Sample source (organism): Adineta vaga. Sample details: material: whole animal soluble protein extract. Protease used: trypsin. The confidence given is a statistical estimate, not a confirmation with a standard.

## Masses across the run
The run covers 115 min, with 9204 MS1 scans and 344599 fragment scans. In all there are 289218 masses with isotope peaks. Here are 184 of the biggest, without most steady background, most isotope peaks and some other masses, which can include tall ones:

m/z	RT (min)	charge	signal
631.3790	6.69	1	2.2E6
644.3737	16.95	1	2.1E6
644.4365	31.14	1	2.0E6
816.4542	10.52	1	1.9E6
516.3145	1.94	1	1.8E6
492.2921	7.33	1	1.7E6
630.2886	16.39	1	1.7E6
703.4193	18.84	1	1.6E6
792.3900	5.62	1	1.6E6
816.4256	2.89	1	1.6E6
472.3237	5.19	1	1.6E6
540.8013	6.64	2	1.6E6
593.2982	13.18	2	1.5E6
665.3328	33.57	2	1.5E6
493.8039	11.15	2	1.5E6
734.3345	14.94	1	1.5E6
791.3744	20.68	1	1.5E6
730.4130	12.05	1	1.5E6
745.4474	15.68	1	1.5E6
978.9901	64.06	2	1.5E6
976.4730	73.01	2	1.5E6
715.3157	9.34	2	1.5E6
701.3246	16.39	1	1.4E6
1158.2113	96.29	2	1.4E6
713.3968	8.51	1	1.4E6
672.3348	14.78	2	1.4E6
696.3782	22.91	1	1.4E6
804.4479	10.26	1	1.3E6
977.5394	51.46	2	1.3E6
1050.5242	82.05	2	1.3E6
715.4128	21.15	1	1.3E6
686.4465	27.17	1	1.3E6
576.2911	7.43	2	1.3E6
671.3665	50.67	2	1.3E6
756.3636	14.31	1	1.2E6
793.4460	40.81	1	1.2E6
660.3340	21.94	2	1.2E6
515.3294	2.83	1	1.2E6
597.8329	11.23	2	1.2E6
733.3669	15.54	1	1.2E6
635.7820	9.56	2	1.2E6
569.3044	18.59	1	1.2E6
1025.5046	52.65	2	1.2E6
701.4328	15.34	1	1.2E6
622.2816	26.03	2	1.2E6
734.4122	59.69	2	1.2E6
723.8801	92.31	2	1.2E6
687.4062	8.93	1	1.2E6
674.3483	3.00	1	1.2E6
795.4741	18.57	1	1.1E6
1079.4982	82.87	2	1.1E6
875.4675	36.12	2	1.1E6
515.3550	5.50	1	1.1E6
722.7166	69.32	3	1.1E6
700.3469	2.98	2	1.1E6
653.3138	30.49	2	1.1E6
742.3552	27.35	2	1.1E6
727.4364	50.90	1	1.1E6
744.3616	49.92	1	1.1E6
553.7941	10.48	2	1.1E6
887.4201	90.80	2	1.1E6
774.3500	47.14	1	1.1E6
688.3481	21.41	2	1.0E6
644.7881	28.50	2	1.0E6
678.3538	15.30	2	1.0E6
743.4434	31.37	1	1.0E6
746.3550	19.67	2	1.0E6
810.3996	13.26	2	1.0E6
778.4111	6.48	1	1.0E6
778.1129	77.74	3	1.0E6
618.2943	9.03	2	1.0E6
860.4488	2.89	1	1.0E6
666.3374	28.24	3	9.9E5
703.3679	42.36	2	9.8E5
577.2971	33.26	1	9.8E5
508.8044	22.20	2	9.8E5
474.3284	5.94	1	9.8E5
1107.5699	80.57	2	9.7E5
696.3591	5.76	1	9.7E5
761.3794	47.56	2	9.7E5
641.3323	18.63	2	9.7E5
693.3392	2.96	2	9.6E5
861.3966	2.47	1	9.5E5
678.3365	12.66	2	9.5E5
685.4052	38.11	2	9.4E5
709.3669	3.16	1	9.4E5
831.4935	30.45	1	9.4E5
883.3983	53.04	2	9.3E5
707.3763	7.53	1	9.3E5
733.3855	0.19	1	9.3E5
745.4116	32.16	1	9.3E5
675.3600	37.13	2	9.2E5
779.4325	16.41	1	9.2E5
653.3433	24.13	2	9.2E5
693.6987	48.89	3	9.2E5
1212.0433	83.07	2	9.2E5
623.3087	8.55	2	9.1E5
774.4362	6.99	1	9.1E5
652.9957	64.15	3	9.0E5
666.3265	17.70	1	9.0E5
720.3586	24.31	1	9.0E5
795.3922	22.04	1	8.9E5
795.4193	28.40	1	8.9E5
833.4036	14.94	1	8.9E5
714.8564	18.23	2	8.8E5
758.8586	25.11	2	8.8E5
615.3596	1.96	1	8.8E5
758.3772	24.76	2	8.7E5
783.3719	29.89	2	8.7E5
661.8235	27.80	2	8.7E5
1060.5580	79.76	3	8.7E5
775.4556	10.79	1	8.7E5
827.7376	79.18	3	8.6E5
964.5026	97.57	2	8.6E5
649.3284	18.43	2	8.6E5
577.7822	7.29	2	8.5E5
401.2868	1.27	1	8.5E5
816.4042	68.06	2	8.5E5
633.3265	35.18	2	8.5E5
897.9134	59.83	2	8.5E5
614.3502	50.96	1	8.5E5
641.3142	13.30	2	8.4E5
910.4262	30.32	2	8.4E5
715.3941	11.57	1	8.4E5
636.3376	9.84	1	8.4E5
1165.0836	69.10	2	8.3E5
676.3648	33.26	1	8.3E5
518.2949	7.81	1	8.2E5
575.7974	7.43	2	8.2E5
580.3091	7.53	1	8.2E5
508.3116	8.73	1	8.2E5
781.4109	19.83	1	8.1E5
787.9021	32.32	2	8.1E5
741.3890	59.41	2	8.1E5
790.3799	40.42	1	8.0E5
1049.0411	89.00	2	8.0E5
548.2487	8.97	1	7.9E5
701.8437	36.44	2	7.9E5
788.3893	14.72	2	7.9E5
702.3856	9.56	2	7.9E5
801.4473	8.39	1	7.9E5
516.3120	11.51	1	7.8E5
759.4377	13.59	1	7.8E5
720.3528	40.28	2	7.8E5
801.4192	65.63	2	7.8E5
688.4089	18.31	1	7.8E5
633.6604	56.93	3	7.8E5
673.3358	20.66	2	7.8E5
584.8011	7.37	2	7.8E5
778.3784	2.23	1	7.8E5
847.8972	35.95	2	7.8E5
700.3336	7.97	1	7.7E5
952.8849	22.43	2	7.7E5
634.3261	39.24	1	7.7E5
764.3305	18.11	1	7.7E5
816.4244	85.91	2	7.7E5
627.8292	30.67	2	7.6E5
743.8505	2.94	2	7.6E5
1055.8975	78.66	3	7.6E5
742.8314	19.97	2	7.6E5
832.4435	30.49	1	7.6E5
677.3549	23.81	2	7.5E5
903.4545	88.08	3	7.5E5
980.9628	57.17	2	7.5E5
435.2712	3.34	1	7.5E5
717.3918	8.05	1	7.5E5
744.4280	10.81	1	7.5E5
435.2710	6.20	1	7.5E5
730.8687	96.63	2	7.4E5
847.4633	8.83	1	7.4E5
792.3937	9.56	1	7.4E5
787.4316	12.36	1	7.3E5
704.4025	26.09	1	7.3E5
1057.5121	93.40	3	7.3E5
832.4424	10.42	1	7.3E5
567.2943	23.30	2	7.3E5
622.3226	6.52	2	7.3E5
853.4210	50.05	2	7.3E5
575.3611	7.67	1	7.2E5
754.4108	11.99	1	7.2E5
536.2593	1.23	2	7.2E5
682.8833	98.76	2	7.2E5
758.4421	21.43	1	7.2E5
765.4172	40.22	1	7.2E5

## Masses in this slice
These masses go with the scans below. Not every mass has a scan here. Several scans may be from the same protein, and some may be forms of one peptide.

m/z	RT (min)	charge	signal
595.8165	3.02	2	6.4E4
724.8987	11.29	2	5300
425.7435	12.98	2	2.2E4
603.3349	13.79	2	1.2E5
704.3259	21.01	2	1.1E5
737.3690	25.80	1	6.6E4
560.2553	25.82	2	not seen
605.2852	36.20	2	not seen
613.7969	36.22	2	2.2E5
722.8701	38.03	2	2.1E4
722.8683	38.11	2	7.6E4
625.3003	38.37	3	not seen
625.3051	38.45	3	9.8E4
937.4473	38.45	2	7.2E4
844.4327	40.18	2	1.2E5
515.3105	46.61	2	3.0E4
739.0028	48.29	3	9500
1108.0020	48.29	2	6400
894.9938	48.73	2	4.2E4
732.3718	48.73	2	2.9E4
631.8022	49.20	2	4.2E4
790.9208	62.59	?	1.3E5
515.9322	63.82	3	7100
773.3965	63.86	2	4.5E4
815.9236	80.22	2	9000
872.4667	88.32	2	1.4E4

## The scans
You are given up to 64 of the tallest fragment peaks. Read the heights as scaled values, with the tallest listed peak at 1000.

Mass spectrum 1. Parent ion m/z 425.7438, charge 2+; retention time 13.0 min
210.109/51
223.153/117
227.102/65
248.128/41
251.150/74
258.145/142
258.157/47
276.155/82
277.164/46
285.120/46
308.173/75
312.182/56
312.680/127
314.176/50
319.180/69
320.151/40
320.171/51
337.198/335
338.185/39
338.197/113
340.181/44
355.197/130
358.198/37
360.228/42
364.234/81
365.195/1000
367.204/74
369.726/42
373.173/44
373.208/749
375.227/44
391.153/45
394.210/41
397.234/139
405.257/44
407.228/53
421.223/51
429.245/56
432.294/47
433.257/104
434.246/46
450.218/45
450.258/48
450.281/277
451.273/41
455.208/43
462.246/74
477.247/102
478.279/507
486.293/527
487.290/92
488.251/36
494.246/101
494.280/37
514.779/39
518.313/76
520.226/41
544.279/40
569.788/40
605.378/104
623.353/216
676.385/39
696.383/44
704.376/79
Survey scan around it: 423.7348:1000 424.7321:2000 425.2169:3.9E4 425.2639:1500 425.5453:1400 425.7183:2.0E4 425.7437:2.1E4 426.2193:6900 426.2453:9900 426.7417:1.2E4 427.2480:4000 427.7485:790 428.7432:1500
Fragment annotation: 227.102 int PE; 251.150 int IH; 258.145 y2-H2O+; 276.155 y2+; 308.173 int GIH; 312.182 y5++; 337.198 a4+; 355.197 y3-H2O+; 364.234 int IHI; 365.195 b4+; 373.208 y3+; 397.234 y7++; 450.281 a5+; 477.247 int HIPE; 478.279 b5+; 486.293 y4+; 623.353 y5+; 676.385 a7+; 704.376 b7+
Peptide call: GGIHIPEK (possible); alternatively GGLHLPEK (possible); alternatively GGLHIPEK (unlikely)
I/L variants: identical fragment masses.
From: 10 kDa heat shock protein, mitochondrial (EDS130_LOCUS11883, A0A814CCE3, Adineta ricciae)

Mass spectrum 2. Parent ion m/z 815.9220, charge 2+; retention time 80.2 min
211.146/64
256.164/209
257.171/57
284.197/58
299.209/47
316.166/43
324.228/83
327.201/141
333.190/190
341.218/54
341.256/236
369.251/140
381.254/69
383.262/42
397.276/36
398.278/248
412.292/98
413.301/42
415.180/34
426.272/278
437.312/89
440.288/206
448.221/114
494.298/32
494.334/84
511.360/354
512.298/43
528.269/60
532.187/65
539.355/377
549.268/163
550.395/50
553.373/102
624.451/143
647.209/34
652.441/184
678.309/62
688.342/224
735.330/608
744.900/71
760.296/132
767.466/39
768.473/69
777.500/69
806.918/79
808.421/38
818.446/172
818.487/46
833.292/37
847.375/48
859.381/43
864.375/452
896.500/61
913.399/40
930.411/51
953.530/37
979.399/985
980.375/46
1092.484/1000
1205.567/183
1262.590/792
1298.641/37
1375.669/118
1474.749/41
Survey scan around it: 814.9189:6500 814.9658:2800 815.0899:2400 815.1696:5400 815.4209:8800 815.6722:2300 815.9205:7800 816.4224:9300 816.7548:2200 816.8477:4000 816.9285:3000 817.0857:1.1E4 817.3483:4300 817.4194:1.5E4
Fragment annotation: 256.164 b3+; 284.197 int LGL; 316.166 y2-NH3+; 327.201 int GVLG; 333.190 y2+; 341.256 a4+; 369.251 b4+; 383.262 int VLGL; 398.278 a5+; 415.180 int IDEG; 426.272 b5+; 448.221 y3+; 511.360 a6+; 539.355 b6+; 549.268 y4+; 652.441 b7+; 678.309 y5+; 688.342 y12++; 735.330 y6+; 767.466 b8+; 806.918 parent-H2O++; 864.375 y7+; 896.500 b9+; 953.530 b10+; 979.399 y8+; 1092.484 y9+; 1205.567 y10+; 1262.590 y11+; 1298.641 b13+; 1375.669 y12+; 1474.749 y13+
Peptide call: VGVLGLIDEGETDWK (confident)
From: Inorganic pyrophosphatase (BJG266_LOCUS25971, A0A814JKN1, Adineta steineri)

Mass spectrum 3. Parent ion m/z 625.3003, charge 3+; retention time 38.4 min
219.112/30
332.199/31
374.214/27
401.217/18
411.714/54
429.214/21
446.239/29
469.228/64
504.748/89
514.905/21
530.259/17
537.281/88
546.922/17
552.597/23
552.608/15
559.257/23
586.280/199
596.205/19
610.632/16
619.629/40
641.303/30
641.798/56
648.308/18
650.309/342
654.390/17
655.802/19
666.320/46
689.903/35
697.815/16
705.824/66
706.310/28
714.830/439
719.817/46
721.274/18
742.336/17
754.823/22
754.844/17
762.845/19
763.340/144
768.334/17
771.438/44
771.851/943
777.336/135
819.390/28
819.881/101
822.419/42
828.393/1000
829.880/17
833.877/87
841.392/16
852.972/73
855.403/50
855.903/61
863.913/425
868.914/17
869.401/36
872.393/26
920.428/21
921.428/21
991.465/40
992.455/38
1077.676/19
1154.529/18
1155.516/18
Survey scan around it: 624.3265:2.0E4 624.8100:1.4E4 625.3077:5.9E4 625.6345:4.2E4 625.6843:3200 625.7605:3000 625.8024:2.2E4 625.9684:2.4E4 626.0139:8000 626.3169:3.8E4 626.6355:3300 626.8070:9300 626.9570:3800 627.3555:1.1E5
Fragment annotation: no assignments
Peptide call: unassigned

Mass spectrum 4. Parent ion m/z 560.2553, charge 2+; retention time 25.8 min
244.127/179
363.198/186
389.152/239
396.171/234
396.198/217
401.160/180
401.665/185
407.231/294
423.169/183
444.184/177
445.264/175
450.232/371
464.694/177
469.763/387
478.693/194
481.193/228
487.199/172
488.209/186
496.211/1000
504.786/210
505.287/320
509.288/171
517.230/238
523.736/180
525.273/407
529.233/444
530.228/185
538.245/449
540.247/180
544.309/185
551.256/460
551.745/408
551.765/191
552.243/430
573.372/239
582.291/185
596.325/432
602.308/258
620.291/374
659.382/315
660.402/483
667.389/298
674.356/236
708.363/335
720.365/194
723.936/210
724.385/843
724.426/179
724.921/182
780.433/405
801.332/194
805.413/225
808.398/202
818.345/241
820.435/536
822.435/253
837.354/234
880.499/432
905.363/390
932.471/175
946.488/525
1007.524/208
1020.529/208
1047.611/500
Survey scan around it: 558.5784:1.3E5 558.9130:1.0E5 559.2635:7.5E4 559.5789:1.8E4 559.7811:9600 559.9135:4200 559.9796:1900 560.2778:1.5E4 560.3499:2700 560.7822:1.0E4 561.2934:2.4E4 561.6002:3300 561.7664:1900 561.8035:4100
Fragment annotation: no assignments
Peptide call: unknown

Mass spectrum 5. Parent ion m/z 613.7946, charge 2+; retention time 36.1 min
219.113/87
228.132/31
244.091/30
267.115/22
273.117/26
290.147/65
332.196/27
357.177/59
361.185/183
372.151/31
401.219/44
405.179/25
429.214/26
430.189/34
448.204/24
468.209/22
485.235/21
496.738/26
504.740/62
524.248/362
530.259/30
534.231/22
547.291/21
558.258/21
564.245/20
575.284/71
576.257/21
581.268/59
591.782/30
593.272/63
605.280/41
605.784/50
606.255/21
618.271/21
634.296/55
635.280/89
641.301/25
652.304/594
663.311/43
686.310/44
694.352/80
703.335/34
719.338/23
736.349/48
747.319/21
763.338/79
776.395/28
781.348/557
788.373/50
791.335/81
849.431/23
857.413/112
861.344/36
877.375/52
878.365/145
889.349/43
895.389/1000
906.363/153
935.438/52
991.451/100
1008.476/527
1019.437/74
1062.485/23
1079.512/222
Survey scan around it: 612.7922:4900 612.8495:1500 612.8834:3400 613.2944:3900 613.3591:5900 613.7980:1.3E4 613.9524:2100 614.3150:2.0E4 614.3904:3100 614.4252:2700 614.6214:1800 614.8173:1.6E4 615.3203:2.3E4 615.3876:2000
Fragment annotation: 219.113 b2+; 228.132 int LN; 244.091 int NE; 273.117 y2-NH3+; 290.147 y2+; 332.196 b3+; 357.177 int LNE; 361.185 y3+; 372.151 int NEQ; 429.214 b4-NH3+; 448.204 y7++; 485.235 int LNEQ; 504.740 y8++; 524.248 y4+; 547.291 a5+; 558.258 b5-NH3+; 575.284 b5+; 605.280 parent-NH3++; 605.784 parent-NH3++ isotope; 634.296 y5-H2O+; 635.280 y5-NH3+; 652.304 y5+; 686.310 b6-NH3+; 703.335 b6+; 763.338 y6-H2O+; 781.348 y6+; 877.375 y7-H2O+; 878.365 y7-NH3+; 895.389 y7+; 991.451 y8-NH3+; 1008.476 y8+; 1062.485 y9-NH3+; 1079.512 y9+
Peptide call: FALNEQYADR (confident)
From: Inorganic pyrophosphatase (BJG266_LOCUS25971, A0A814JKN1, Adineta steineri)

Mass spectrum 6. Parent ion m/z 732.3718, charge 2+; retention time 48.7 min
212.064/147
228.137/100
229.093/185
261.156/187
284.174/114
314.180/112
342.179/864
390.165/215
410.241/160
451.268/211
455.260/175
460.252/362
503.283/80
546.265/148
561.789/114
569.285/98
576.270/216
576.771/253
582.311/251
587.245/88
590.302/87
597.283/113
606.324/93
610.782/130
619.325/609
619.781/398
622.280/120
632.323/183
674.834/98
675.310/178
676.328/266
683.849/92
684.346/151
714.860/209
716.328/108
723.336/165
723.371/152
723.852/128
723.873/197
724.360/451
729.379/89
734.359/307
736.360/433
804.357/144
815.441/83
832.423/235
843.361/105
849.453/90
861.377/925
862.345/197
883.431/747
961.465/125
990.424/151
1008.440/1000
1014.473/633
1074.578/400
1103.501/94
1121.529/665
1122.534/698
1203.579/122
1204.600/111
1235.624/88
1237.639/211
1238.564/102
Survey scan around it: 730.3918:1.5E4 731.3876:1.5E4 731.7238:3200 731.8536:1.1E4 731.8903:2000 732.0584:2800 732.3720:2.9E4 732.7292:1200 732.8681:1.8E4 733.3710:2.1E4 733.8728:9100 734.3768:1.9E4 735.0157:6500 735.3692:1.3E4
Fragment annotation: 261.156 y2+; 390.165 b3+; 503.283 y4+; 587.245 b6-H2O+; 619.325 y11++; 632.323 y5+; 674.834 y12-H2O++; 683.849 y12++; 684.346 y12++ isotope; 716.328 b7-NH3+; 723.371 parent-H2O++; 723.852 parent-NH3++; 723.873 parent-H2O++ isotope; 832.423 b8+; 961.465 b9+; 1074.578 y10+; 1203.579 b11+; 1237.639 y11+
Peptide call: PEYGGTKVEIENK (confident)
From: 10 kDa heat shock protein, mitochondrial (EDS130_LOCUS11883, A0A814CCE3, Adineta ricciae)

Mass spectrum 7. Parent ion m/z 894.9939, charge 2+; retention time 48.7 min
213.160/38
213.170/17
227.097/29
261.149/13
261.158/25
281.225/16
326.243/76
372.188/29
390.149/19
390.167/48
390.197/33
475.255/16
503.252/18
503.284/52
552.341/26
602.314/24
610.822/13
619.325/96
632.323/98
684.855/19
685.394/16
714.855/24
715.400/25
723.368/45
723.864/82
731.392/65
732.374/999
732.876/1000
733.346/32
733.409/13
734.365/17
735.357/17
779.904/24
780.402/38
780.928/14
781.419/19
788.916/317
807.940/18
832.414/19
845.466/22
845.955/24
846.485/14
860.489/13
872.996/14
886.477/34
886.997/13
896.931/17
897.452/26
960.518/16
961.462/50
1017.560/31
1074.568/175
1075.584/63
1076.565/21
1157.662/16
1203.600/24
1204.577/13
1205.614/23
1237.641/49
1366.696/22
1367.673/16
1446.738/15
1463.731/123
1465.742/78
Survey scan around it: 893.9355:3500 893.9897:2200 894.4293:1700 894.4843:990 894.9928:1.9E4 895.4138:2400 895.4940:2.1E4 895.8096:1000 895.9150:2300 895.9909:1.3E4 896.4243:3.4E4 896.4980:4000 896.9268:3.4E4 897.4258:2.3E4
Against scan 6, the neutral mass is about 325.24 Da heavier. Shared peaks include scan 6's y2+, y4+, y5+, y10+, y11+ and y11++. Shifted by that mass: that scan's b3+ to 715.400 (b6+ here), b8+ to 1157.662 (b11+ here).
Fragment annotation: 213.160 b2+; 261.158 y2+; 326.243 b3+; 372.188 y3-H2O+; 390.167 int PEY; 390.197 y3+; 503.252 int LPEY; 503.284 y4+; 552.341 b5+; 610.822 y11-NH3++; 619.325 y11++; 632.323 y5+; 715.400 b6+; 723.368 y13-H2O++; 723.864 y13-NH3++; 731.392 y6+; 732.374 y13++; 732.876 y13++ isotope; 779.904 y14-H2O++; 780.402 y14-NH3++; 788.916 y14++; 845.466 y15++; 886.477 parent-NH3++; 960.518 y8+; 1017.560 y9+; 1074.568 y10+; 1157.662 b11+; 1237.641 y11+; 1366.696 y12+; 1446.738 y13-NH3+; 1463.731 y13+
Peptide call: VLLPEYGGTKVEIENK (confident)
From: 10 kDa heat shock protein, mitochondrial (EDS130_LOCUS11883, A0A814CCE3, Adineta ricciae)

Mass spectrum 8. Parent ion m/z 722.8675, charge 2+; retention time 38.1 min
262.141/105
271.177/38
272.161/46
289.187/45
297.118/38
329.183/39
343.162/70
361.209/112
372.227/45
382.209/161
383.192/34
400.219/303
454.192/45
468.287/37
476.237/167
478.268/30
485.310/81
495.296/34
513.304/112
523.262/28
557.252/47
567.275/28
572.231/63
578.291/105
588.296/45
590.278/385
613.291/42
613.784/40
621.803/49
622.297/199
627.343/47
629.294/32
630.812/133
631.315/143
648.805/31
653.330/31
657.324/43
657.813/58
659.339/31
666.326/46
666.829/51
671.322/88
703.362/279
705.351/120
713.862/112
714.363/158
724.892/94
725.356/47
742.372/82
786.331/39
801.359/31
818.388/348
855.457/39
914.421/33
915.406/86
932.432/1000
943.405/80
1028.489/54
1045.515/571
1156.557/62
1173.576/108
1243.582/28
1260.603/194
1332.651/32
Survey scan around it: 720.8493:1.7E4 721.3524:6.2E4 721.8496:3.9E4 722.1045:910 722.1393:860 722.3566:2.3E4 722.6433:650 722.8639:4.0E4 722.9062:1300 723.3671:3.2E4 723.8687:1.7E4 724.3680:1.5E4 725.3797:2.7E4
Fragment annotation: 262.141 y2+; 272.161 b3+; 329.183 int SQI; 343.162 int IND; 361.209 y3+; 372.227 a4+; 382.209 b4-H2O+; 383.192 b4-NH3+; 400.219 b4+; 476.237 y4+; 485.310 a5+; 495.296 b5-H2O+; 513.304 b5+; 523.262 y9++; 578.291 y10-H2O++; 590.278 y5+; 621.803 y11-H2O++; 622.297 y11-NH3++; 627.343 b6+; 630.812 y11++; 631.315 y11++ isotope; 657.324 y12-H2O++; 657.813 y12-NH3++; 666.326 y12++; 666.829 y12++ isotope; 703.362 y6+; 713.862 parent-H2O++; 714.363 parent-H2O++ isotope; 742.372 b7+; 801.359 y7-NH3+; 818.388 y7+; 855.457 b8+; 914.421 y8-H2O+; 915.406 y8-NH3+; 932.432 y8+; 1028.489 y9-NH3+; 1045.515 y9+; 1156.557 y10-NH3+; 1173.576 y10+; 1243.582 y11-NH3+; 1260.603 y11+
Peptide call: LASQINDINDVDK (confident)
From: Inorganic pyrophosphatase (BJG266_LOCUS25971, A0A814JKN1, Adineta steineri)

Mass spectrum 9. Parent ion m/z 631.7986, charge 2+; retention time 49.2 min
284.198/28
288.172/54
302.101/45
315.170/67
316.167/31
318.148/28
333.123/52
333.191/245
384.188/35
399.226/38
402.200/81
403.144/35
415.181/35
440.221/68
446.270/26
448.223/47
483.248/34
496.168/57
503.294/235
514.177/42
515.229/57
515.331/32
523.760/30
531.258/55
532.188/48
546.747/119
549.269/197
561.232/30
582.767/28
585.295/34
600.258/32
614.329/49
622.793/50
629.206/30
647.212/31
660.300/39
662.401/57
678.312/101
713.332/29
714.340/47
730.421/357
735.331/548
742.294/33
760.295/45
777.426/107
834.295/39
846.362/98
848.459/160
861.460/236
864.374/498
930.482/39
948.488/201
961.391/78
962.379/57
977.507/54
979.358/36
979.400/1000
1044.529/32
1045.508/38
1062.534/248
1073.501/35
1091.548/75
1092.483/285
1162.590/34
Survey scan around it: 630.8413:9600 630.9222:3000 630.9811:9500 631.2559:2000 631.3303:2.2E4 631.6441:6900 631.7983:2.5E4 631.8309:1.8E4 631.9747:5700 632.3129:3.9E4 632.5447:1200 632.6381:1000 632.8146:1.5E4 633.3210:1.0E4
Compared with scan 2, this peptide measures about 368.25 Da lighter. Shared peaks include scan 2's y2+, y3+, y4+, y5+, y6+, y7+, y8+ and y9+. Shifted by that mass: scan 2's b7+ to 284.198 (b3+ here), b8+ to 399.226 (b4+ here), b10+ to 585.295 (b6+ here).
Fragment annotation: 284.198 b3+; 302.101 int DEG; 316.167 y2-NH3+; 333.191 y2+; 399.226 b4+; 415.181 int IDEG; 448.223 y3+; 531.258 y4-H2O+; 546.747 y9++; 549.269 y4+; 585.295 b6+; 622.793 parent-H2O++; 660.300 y5-H2O+; 678.312 y5+; 714.340 b7+; 735.331 y6+; 846.362 y7-H2O+; 864.374 y7+; 961.391 y8-H2O+; 962.379 y8-NH3+; 979.400 y8+; 1092.483 y9+
Peptide call: GLIDEGETDWK (confident)
From: Inorganic pyrophosphatase (BJG266_LOCUS25971, A0A814JKN1, Adineta steineri)

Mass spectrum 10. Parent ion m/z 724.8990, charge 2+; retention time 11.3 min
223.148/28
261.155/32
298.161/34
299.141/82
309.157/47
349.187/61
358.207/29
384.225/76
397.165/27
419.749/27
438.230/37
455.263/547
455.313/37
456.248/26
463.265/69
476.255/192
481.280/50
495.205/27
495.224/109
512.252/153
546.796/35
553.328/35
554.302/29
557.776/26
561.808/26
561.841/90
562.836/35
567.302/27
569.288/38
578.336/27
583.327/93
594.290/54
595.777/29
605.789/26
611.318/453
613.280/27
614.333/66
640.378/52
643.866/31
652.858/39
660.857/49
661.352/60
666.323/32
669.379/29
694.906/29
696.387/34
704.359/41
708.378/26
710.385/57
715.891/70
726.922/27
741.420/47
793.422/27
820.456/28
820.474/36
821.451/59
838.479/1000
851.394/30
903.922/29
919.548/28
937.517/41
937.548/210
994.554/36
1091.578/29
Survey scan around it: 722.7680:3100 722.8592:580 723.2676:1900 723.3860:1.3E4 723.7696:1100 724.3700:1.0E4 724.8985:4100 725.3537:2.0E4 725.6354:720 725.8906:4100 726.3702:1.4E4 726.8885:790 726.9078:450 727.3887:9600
Fragment annotation: 261.155 y2+; 299.141 a2+; 309.157 int PPN; 349.187 int YK(cam); 358.207 y3+; 384.225 int PTGK; 419.749 y8++; 438.230 y4-NH3+; 455.263 y4+; 481.280 int PTGKP; 495.224 b3-NH3+; 512.252 b3+; 553.328 y10-NH3++; 561.841 y10++; 583.327 a4+; 594.290 b4-NH3+; 611.318 b4+; 640.378 y6+; 708.378 b5+; 715.891 parent-H2O++; 741.420 y7+; 820.474 y8-H2O+; 821.451 y8-NH3+; 838.479 y8+; 919.548 y9-H2O+; 937.548 y9+; 994.554 b8+; 1091.578 b9+
Peptide call: YYK(cam)VPTGKPPNK (likely); alternatively (cam)-YYKVPTGKPPNK (unlikely)
Positional isomers that this scan does not fully resolve.
From: Inorganic pyrophosphatase (BJG266_LOCUS25971, A0A814JKN1, Adineta steineri)

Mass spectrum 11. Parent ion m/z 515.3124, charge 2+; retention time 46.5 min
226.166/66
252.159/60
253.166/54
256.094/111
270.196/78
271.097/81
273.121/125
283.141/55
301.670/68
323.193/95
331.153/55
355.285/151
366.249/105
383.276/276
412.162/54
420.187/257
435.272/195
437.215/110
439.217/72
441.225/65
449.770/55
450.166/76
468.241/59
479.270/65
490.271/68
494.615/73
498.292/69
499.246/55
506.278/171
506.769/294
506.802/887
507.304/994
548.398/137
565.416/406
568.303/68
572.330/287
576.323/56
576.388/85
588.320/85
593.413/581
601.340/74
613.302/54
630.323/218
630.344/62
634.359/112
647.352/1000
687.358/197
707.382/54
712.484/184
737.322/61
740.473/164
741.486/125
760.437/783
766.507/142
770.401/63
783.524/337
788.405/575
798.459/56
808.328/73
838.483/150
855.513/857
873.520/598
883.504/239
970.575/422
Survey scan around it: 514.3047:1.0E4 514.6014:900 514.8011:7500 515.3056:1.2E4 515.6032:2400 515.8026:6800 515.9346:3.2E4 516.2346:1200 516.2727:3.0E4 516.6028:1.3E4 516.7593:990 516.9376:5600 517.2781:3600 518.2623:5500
Fragment annotation: 253.166 b2-NH3+; 270.196 b2+; 273.121 y2-NH3+; 355.285 a3+; 366.249 b3-NH3+; 383.276 b3+; 420.187 y3-NH3+; 437.215 y3+; 506.802 parent-NH3++; 507.304 parent-NH3++ isotope; 565.416 a5+; 576.388 b5-NH3+; 593.413 b5+; 630.323 y5-NH3+; 647.352 y5+; 760.437 y6+; 838.483 b7-NH3+; 855.513 b7+; 873.520 y7+
Peptide call: RIIPLFDR (probable)
From: 10 kDa heat shock protein, mitochondrial (EDS130_LOCUS11883, A0A814CCE3, Adineta ricciae)

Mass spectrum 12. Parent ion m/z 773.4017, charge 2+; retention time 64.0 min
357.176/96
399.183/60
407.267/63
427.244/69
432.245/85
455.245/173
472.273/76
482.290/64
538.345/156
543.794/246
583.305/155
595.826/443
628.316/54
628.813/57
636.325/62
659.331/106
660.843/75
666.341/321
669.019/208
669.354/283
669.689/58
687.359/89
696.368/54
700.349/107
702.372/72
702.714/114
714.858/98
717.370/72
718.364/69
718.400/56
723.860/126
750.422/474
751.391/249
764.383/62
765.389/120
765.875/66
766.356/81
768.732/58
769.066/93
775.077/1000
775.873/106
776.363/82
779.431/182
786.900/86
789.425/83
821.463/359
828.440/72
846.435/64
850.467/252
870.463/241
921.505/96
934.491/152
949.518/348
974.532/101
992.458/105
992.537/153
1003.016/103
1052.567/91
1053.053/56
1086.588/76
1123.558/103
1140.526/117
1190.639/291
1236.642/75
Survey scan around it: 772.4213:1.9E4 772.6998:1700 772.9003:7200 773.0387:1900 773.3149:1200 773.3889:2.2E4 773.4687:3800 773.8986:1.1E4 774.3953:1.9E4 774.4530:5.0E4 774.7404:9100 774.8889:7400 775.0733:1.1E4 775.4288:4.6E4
Fragment annotation: 407.267 y3+; 659.331 y10++; 700.349 b6+; 714.858 y11-H2O++; 723.860 y11++; 764.383 parent-H2O++; 828.440 y6-H2O+; 846.435 y6+; 974.532 y7+; 992.458 b8+
Peptide call: VEIDDKEYFIFK (probable)
From: a variant or close relative of 10 kDa heat shock protein, mitochondrial (EDS130_LOCUS11883, A0A814CCE3, Adineta ricciae)

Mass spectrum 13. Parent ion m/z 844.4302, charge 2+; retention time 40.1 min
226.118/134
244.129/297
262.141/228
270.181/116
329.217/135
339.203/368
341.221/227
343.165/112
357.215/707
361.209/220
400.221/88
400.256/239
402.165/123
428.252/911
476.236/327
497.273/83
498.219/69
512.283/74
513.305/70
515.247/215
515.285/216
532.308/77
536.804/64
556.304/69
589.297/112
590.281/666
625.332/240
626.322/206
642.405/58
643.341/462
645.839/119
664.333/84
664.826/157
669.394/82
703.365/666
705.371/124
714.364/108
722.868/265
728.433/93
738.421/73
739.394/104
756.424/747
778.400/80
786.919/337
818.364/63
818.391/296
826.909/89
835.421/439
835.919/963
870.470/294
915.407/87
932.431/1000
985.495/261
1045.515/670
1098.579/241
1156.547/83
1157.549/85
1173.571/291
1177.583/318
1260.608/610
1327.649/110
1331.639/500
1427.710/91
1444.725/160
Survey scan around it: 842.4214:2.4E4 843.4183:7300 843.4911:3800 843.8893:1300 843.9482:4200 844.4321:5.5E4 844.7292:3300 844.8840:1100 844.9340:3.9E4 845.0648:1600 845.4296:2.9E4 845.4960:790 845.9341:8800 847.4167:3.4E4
Against scan 8, the neutral mass is about 243.13 Da heavier. The peaks in common include that scan's y4+, y5+, y6+, y7+, y8+, y9+, y10+ and y11+. Shifted by that mass: that scan's b3+ to 515.285 (b5+ here), b4+ to 643.341 (b6+ here), b5+ to 756.424 (b7+ here), b6+ to 870.470 (b8+ here), b7+ to 985.495 (b9+ here).
Fragment annotation: 226.118 b2-H2O+; 244.129 b2+; 262.141 y2+; 329.217 a3+; 339.203 b3-H2O+; 357.215 b3+; 361.209 y3+; 400.221 int LASQ; 400.256 a4+; 428.252 b4+; 476.236 y4+; 497.273 b5-H2O+; 515.285 b5+; 590.281 y5+; 625.332 b6-H2O+; 626.322 b6-NH3+; 643.341 b6+; 664.333 b12++; 703.365 y6+; 714.364 y13-NH3++; 722.868 y13++; 728.433 a7+; 738.421 b7-H2O+; 739.394 b7-NH3+; 756.424 b7+; 778.400 y14-NH3++; 786.919 y14++; 818.391 y7+; 835.421 parent-H2O++; 835.919 parent-NH3++; 870.470 b8+; 915.407 y8-NH3+; 932.431 y8+; 985.495 b9+; 1045.515 y9+; 1098.579 b10+; 1156.547 y10-NH3+; 1157.549 y10-NH3+ isotope; 1173.571 y10+; 1260.608 y11+; 1327.649 b12+; 1331.639 y12+; 1427.710 y13-NH3+; 1444.725 y13+
Peptide call: DKLASQINDINDVDK (confident)
From: Inorganic pyrophosphatase (BJG266_LOCUS25971, A0A814JKN1, Adineta steineri)

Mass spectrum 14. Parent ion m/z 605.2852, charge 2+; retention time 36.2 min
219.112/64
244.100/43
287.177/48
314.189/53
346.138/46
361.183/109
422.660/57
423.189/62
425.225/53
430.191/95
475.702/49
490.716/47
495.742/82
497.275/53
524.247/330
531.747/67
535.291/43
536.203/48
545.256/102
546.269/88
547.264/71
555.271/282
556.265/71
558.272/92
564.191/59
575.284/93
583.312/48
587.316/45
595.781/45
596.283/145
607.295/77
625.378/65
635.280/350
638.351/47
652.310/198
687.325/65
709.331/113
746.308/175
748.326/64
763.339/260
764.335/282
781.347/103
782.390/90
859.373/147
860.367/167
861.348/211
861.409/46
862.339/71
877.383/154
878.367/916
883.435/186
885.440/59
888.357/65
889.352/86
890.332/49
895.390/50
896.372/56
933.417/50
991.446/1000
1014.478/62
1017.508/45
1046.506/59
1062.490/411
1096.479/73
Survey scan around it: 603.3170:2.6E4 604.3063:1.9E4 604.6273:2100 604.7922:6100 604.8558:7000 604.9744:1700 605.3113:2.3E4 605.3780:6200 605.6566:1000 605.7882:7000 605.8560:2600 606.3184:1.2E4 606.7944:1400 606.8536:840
Fragment annotation: no assignments
Peptide call: not identified

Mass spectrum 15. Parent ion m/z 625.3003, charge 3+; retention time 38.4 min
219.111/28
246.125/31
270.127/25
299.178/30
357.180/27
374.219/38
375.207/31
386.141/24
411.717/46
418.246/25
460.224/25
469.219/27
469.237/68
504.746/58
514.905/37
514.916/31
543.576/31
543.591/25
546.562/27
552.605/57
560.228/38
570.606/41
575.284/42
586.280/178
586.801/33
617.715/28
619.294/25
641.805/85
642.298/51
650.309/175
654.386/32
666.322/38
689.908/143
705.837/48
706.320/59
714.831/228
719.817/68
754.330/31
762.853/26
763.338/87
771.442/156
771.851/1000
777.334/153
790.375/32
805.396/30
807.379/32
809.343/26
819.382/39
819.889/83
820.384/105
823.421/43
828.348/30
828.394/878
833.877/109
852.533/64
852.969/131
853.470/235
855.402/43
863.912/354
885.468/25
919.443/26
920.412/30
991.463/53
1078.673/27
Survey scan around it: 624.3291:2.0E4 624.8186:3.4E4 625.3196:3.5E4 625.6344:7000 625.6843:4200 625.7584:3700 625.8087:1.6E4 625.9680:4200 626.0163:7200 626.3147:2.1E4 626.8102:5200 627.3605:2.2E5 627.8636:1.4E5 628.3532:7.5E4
Fragment annotation: no assignments
Peptide call: none found

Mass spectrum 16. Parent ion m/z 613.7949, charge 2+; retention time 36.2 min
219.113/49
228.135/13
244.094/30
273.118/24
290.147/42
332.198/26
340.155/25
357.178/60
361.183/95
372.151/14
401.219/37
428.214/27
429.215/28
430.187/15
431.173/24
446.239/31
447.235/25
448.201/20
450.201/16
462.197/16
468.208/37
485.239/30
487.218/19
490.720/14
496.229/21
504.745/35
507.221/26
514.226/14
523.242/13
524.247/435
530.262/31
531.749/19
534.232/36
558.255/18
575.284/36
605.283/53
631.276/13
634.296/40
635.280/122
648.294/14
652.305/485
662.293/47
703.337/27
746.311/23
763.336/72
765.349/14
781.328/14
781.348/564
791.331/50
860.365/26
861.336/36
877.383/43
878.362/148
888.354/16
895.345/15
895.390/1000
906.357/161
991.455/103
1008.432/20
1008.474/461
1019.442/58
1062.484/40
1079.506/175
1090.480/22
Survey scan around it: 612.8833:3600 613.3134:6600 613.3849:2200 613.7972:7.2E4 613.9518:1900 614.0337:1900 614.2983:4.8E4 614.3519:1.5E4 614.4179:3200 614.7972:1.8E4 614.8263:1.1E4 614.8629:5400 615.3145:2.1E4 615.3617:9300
Same precursor as scan 5 and at about the same time. Recurring here: that scan's y4+, y5+, y6+, y7+, y7++, y8+, y8++ and y9+.
Fragment annotation: 219.113 b2+; 228.135 int LN; 244.094 int NE; 273.118 y2-NH3+; 290.147 y2+; 332.198 b3+; 357.178 int LNE; 361.183 y3+; 372.151 int NEQ; 428.214 int ALNE; 429.215 b4-NH3+; 446.239 b4+; 448.201 y7++; 485.239 int LNEQ; 496.229 y8-NH3++; 504.745 y8++; 507.221 y4-NH3+; 524.247 y4+; 531.749 y9-NH3++; 558.255 b5-NH3+; 575.284 b5+; 605.283 parent-NH3++; 634.296 y5-H2O+; 635.280 y5-NH3+; 652.305 y5+; 703.337 b6+; 763.336 y6-H2O+; 781.348 y6+; 877.383 y7-H2O+; 878.362 y7-NH3+; 895.390 y7+; 991.455 y8-NH3+; 1008.474 y8+; 1062.484 y9-NH3+; 1079.506 y9+
Peptide call: FALNEQYADR (confident)
From: Inorganic pyrophosphatase (BJG266_LOCUS25971, A0A814JKN1, Adineta steineri)

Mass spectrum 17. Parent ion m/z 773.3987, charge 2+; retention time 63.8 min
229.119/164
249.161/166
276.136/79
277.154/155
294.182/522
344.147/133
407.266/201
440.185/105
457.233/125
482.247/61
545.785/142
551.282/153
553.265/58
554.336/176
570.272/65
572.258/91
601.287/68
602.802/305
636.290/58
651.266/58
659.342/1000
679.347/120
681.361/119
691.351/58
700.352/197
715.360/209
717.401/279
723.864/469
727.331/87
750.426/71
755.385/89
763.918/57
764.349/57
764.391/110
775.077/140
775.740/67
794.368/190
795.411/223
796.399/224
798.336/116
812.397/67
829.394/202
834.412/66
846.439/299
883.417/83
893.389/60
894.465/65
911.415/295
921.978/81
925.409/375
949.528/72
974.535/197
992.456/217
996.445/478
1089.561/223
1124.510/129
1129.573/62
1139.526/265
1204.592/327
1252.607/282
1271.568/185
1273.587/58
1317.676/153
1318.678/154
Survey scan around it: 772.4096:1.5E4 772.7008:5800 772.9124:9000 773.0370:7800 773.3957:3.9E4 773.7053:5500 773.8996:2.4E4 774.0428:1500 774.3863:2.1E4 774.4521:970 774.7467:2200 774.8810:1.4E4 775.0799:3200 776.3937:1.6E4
The same precursor as scan 12 and at about the same time. Recurring here: that scan's b6+, b8+, y3+, y6+, y7+, y10++ and y11++.
Fragment annotation: 229.119 b2+; 277.154 y2-NH3+; 294.182 y2+; 344.147 int IDD; 407.266 y3+; 440.185 int EYF; 457.233 b4+; 553.265 int EYFI; 554.336 y4+; 570.272 b9++; 572.258 b5+; 602.802 y9++; 659.342 y10++; 700.352 b6+; 717.401 y5+; 723.864 y11++; 764.391 parent-H2O++; 829.394 b7+; 846.439 y6+; 974.535 y7+; 992.456 b8+; 1089.561 y8+; 1139.526 b9+; 1204.592 y9+; 1252.607 b10+; 1317.676 y10+; 1318.678 y10+ isotope
Peptide call: VEIDDKEYFIFK (confident)
From: a variant or close relative of 10 kDa heat shock protein, mitochondrial (EDS130_LOCUS11883, A0A814CCE3, Adineta ricciae)

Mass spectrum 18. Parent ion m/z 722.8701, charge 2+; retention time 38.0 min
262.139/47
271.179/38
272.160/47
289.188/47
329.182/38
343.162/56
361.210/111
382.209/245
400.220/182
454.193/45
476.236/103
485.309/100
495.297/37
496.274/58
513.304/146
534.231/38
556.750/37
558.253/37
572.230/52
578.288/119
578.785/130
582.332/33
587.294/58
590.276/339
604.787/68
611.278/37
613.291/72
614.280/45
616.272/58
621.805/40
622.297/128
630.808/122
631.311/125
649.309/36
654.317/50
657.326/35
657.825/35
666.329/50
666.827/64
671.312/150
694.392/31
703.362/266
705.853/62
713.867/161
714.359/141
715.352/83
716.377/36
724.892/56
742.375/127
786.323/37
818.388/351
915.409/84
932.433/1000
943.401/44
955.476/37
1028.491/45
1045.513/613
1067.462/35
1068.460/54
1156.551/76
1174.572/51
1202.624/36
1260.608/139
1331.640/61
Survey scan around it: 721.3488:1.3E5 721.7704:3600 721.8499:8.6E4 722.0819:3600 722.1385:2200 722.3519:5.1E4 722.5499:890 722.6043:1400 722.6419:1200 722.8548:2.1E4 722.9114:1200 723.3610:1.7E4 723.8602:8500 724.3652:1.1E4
Same precursor as scan 8 and at about the same time. Recurring here: that scan's y5+, y6+, y7+, y8+, y9+, y11+, y11++ and y12++.
Fragment annotation: 262.139 y2+; 272.160 b3+; 329.182 int SQI; 343.162 int IND; 361.210 y3+; 382.209 b4-H2O+; 400.220 b4+; 476.236 y4+; 485.309 a5+; 495.297 b5-H2O+; 496.274 b5-NH3+; 513.304 b5+; 578.288 y10-H2O++; 578.785 y10-NH3++; 587.294 y10++; 590.276 y5+; 621.805 y11-H2O++; 622.297 y11-NH3++; 630.808 y11++; 631.311 y11++ isotope; 657.326 y12-H2O++; 657.825 y12-H2O++ isotope; 666.329 y12++; 666.827 y12++ isotope; 703.362 y6+; 713.867 parent-H2O++; 714.359 parent-NH3++; 742.375 b7+; 818.388 y7+; 915.409 y8-NH3+; 932.433 y8+; 1028.491 y9-NH3+; 1045.513 y9+; 1156.551 y10-NH3+; 1260.608 y11+; 1331.640 y12+
Peptide call: LASQINDINDVDK (confident)
From: Inorganic pyrophosphatase (BJG266_LOCUS25971, A0A814JKN1, Adineta steineri)

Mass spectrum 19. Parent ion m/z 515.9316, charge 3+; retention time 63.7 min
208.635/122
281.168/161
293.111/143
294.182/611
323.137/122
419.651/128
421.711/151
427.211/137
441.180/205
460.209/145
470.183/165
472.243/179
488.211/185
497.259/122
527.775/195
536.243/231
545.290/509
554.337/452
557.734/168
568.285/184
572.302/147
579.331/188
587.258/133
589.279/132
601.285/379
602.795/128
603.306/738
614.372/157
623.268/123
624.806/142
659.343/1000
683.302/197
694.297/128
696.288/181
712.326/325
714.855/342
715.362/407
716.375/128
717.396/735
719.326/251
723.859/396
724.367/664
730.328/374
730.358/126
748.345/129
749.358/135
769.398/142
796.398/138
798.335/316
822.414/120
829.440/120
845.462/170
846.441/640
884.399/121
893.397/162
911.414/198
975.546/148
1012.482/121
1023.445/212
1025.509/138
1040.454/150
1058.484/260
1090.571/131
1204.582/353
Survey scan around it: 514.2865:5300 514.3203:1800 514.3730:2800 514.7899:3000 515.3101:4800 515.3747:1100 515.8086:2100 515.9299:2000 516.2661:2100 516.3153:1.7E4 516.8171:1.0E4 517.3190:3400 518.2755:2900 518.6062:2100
Same neutral mass as scan 17, in a different charge state and at about the same time. The peaks in common include scan 17's y2+, y4+, y5+, y6+, y9+, y9++, y10++ and y11++.
Fragment annotation: 294.182 y2+; 472.243 int IDDK; 488.211 b8-NH3++; 545.290 y8++; 554.337 y4+; 602.795 y9++; 659.343 y10++; 714.855 y11-H2O++; 715.362 y11-NH3++; 717.396 y5+; 723.859 y11++; 724.367 y11++ isotope; 846.441 y6+; 1204.582 y9+
Peptide call: VEIDDKEYFIFK (confident)
From: a variant or close relative of 10 kDa heat shock protein, mitochondrial (EDS130_LOCUS11883, A0A814CCE3, Adineta ricciae)

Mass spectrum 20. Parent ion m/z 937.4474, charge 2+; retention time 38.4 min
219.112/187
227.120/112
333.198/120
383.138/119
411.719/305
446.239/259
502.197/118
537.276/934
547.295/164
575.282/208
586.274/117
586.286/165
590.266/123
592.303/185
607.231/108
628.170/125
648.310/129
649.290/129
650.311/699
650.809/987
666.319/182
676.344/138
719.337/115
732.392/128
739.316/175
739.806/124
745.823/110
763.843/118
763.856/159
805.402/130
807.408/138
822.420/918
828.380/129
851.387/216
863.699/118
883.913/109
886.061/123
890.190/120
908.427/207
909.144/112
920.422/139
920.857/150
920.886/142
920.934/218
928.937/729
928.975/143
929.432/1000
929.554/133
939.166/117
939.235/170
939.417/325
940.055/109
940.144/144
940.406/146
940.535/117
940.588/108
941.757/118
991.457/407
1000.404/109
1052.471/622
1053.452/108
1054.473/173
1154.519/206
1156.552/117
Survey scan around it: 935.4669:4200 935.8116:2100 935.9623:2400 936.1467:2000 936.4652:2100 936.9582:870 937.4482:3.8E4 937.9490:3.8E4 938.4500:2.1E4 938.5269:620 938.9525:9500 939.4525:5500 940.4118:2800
Fragment annotation: no assignments
Peptide call: no confident match

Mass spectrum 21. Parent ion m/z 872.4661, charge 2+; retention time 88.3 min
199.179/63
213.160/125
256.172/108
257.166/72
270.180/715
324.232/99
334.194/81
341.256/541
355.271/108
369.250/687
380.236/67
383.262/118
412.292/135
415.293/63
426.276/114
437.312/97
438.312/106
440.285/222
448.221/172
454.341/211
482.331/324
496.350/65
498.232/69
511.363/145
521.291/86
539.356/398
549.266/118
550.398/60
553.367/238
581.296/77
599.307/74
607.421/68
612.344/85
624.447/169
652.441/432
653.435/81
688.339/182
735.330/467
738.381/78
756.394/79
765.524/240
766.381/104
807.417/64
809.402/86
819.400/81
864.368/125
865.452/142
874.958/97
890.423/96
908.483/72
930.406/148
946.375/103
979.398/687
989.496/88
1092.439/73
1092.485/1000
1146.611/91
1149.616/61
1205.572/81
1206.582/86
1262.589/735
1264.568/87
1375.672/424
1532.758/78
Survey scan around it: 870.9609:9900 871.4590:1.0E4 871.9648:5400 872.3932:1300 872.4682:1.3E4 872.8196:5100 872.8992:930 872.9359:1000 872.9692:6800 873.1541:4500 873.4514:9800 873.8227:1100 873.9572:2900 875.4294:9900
Compared with scan 2, this peptide measures about 113.09 Da heavier. Recurring here: that scan's y6+, y7+, y8+, y9+, y10+, y11+, y12+ and y12++. Shifted by that mass: that scan's b3+ to 369.250 (b4+ here), b4+ to 482.331 (b5+ here), b5+ to 539.356 (b6+ here), b6+ to 652.441 (b7+ here), b7+ to 765.524 (b8+ here).
Fragment annotation: 213.160 b2+; 270.180 b3+; 341.256 a4+; 369.250 b4+; 383.262 int VLGL; 448.221 y3+; 454.341 a5+; 482.331 b5+; 511.363 a6+; 539.356 b6+; 549.266 y4+; 624.447 a7+; 652.441 b7+; 688.339 y12++; 735.330 y6+; 765.524 b8+; 766.381 y14++; 807.417 y15-NH3++; 864.368 y7+; 979.398 y8+; 1092.485 y9+; 1205.572 y10+; 1206.582 y10+ isotope; 1262.589 y11+; 1375.672 y12+
Peptide call: IVGVLGLIDEGETDWK (confident)
From: Inorganic pyrophosphatase (BJG266_LOCUS25971, A0A814JKN1, Adineta steineri)

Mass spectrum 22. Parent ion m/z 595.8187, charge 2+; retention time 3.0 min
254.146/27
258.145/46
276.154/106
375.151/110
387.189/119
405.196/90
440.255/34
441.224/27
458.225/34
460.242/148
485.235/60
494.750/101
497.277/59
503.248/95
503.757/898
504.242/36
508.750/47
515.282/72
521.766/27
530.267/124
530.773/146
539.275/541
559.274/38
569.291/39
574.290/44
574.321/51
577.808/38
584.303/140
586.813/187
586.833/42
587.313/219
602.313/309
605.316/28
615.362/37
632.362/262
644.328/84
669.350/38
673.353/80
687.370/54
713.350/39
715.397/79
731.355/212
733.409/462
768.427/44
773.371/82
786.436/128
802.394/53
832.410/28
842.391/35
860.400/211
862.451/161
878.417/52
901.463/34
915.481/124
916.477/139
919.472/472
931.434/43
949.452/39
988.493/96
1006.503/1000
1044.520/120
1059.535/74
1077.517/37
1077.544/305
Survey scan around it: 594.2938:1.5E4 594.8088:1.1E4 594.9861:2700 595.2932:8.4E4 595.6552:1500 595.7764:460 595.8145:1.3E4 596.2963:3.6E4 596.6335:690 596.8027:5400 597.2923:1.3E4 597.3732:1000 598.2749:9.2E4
Fragment annotation: 254.146 b3-H2O+; 258.145 y2-H2O+; 276.154 y2+; 375.151 int SGET; 387.189 y3-H2O+; 405.196 y3+; 458.225 b5+; 460.242 y8++; 494.750 y9-H2O++; 503.757 y9++; 530.267 y10-H2O++; 530.773 y10-H2O++ isotope; 539.275 y10++; 559.274 b6+; 586.813 parent-H2O++; 587.313 parent-H2O++ isotope; 632.362 y5+; 669.350 b7-H2O+; 687.370 b7+; 715.397 y6-H2O+; 733.409 y6+; 768.427 b8-H2O+; 786.436 b8+; 862.451 y7+; 901.463 y8-H2O+; 915.481 b9+; 916.477 b9+ isotope; 919.472 y8+; 988.493 y9-H2O+; 1006.503 y9+; 1044.520 b10+; 1059.535 y10-H2O+; 1077.544 y10+
Peptide call: LASGETKVEEK (confident)
From: Inorganic pyrophosphatase (BJG266_LOCUS25971, A0A814JKN1, Adineta steineri)

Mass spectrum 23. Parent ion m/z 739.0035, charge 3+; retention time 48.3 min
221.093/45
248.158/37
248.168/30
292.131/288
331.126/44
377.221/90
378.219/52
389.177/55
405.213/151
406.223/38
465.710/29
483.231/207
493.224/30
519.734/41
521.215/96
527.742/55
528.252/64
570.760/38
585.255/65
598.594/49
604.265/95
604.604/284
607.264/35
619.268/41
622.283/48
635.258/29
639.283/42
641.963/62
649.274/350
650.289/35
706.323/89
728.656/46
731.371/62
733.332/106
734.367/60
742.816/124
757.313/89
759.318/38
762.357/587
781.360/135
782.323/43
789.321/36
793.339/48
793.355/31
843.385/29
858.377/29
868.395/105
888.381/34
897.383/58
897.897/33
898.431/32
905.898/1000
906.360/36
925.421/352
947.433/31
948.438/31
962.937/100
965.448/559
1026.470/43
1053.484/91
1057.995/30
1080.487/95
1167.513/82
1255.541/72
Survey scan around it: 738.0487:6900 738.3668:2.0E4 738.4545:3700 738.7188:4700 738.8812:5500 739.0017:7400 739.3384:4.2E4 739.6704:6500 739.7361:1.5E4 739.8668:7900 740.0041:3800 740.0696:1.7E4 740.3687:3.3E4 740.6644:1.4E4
Fragment annotation: 221.093 b2+; 248.158 y2+; 292.131 b3+; 377.221 a4+; 405.213 b4+; 527.742 y9++; 585.255 y10++; 607.264 y5+; 641.963 y16+++; 706.323 y6+; 731.371 b7+; 733.332 parent-NH3+++; 742.816 y12++; 757.313 int PQTWED; 793.339 y13++; 843.385 y7+; 897.383 y15-NH3++; 905.898 y15++; 1026.470 y18++
Peptide call: YGALPQTWEDPNHVDEDTK (confident)
From: Inorganic pyrophosphatase (BJG266_LOCUS25971, A0A814JKN1, Adineta steineri)

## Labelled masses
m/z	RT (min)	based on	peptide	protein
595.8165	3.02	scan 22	LASGETKVEEK	Inorganic pyrophosphatase (A0A814JKN1)
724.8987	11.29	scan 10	YYK(cam)VPTGKPPNK (site uncertain)	Inorganic pyrophosphatase (A0A814JKN1)
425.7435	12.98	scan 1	GGIHIPEK (I or L uncertain)	10 kDa heat shock protein, mitochondrial (A0A814CCE3)
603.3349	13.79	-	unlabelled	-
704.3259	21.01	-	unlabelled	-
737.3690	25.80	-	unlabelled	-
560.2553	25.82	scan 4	unlabelled	-
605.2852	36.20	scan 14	unlabelled	-
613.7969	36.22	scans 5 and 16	FALNEQYADR	Inorganic pyrophosphatase (A0A814JKN1)
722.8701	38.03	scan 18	LASQINDINDVDK	Inorganic pyrophosphatase (A0A814JKN1)
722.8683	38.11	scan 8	LASQINDINDVDK	Inorganic pyrophosphatase (A0A814JKN1)
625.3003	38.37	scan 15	unlabelled	-
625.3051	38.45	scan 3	unlabelled	-
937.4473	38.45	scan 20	unlabelled	-
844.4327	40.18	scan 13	DKLASQINDINDVDK	Inorganic pyrophosphatase (A0A814JKN1)
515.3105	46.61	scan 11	RIIPLFDR	10 kDa heat shock protein, mitochondrial (A0A814CCE3)
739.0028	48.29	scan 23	YGALPQTWEDPNHVDEDTK	Inorganic pyrophosphatase (A0A814JKN1)
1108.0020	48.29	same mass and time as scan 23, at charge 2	YGALPQTWEDPNHVDEDTK	Inorganic pyrophosphatase (A0A814JKN1)
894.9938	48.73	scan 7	VLLPEYGGTKVEIENK	10 kDa heat shock protein, mitochondrial (A0A814CCE3)
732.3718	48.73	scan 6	PEYGGTKVEIENK	10 kDa heat shock protein, mitochondrial (A0A814CCE3)
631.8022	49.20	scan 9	GLIDEGETDWK	Inorganic pyrophosphatase (A0A814JKN1)
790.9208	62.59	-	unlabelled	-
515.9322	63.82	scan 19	VEIDDKEYFIFK	a variant or close relative of 10 kDa heat shock protein, mitochondrial (A0A814CCE3)
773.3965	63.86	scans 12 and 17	VEIDDKEYFIFK	a variant or close relative of 10 kDa heat shock protein, mitochondrial (A0A814CCE3)
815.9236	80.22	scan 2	VGVLGLIDEGETDWK	Inorganic pyrophosphatase (A0A814JKN1)
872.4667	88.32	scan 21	IVGVLGLIDEGETDWK	Inorganic pyrophosphatase (A0A814JKN1)

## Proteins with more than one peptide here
- Scans 1, 6, 7, 11, 12, 17 and 19: 5 peptides of 10 kDa heat shock protein, mitochondrial (EDS130_LOCUS11883, A0A814CCE3, Adineta ricciae) or of its close relatives.
- Scans 2, 5, 8, 9, 10, 13, 16, 18, 21, 22 and 23: 9 peptides of Inorganic pyrophosphatase (BJG266_LOCUS25971, A0A814JKN1, Adineta steineri). These scans cover residues 135-153, 181-196, 204-218, 233-254 and 271-281 of its 340 residues.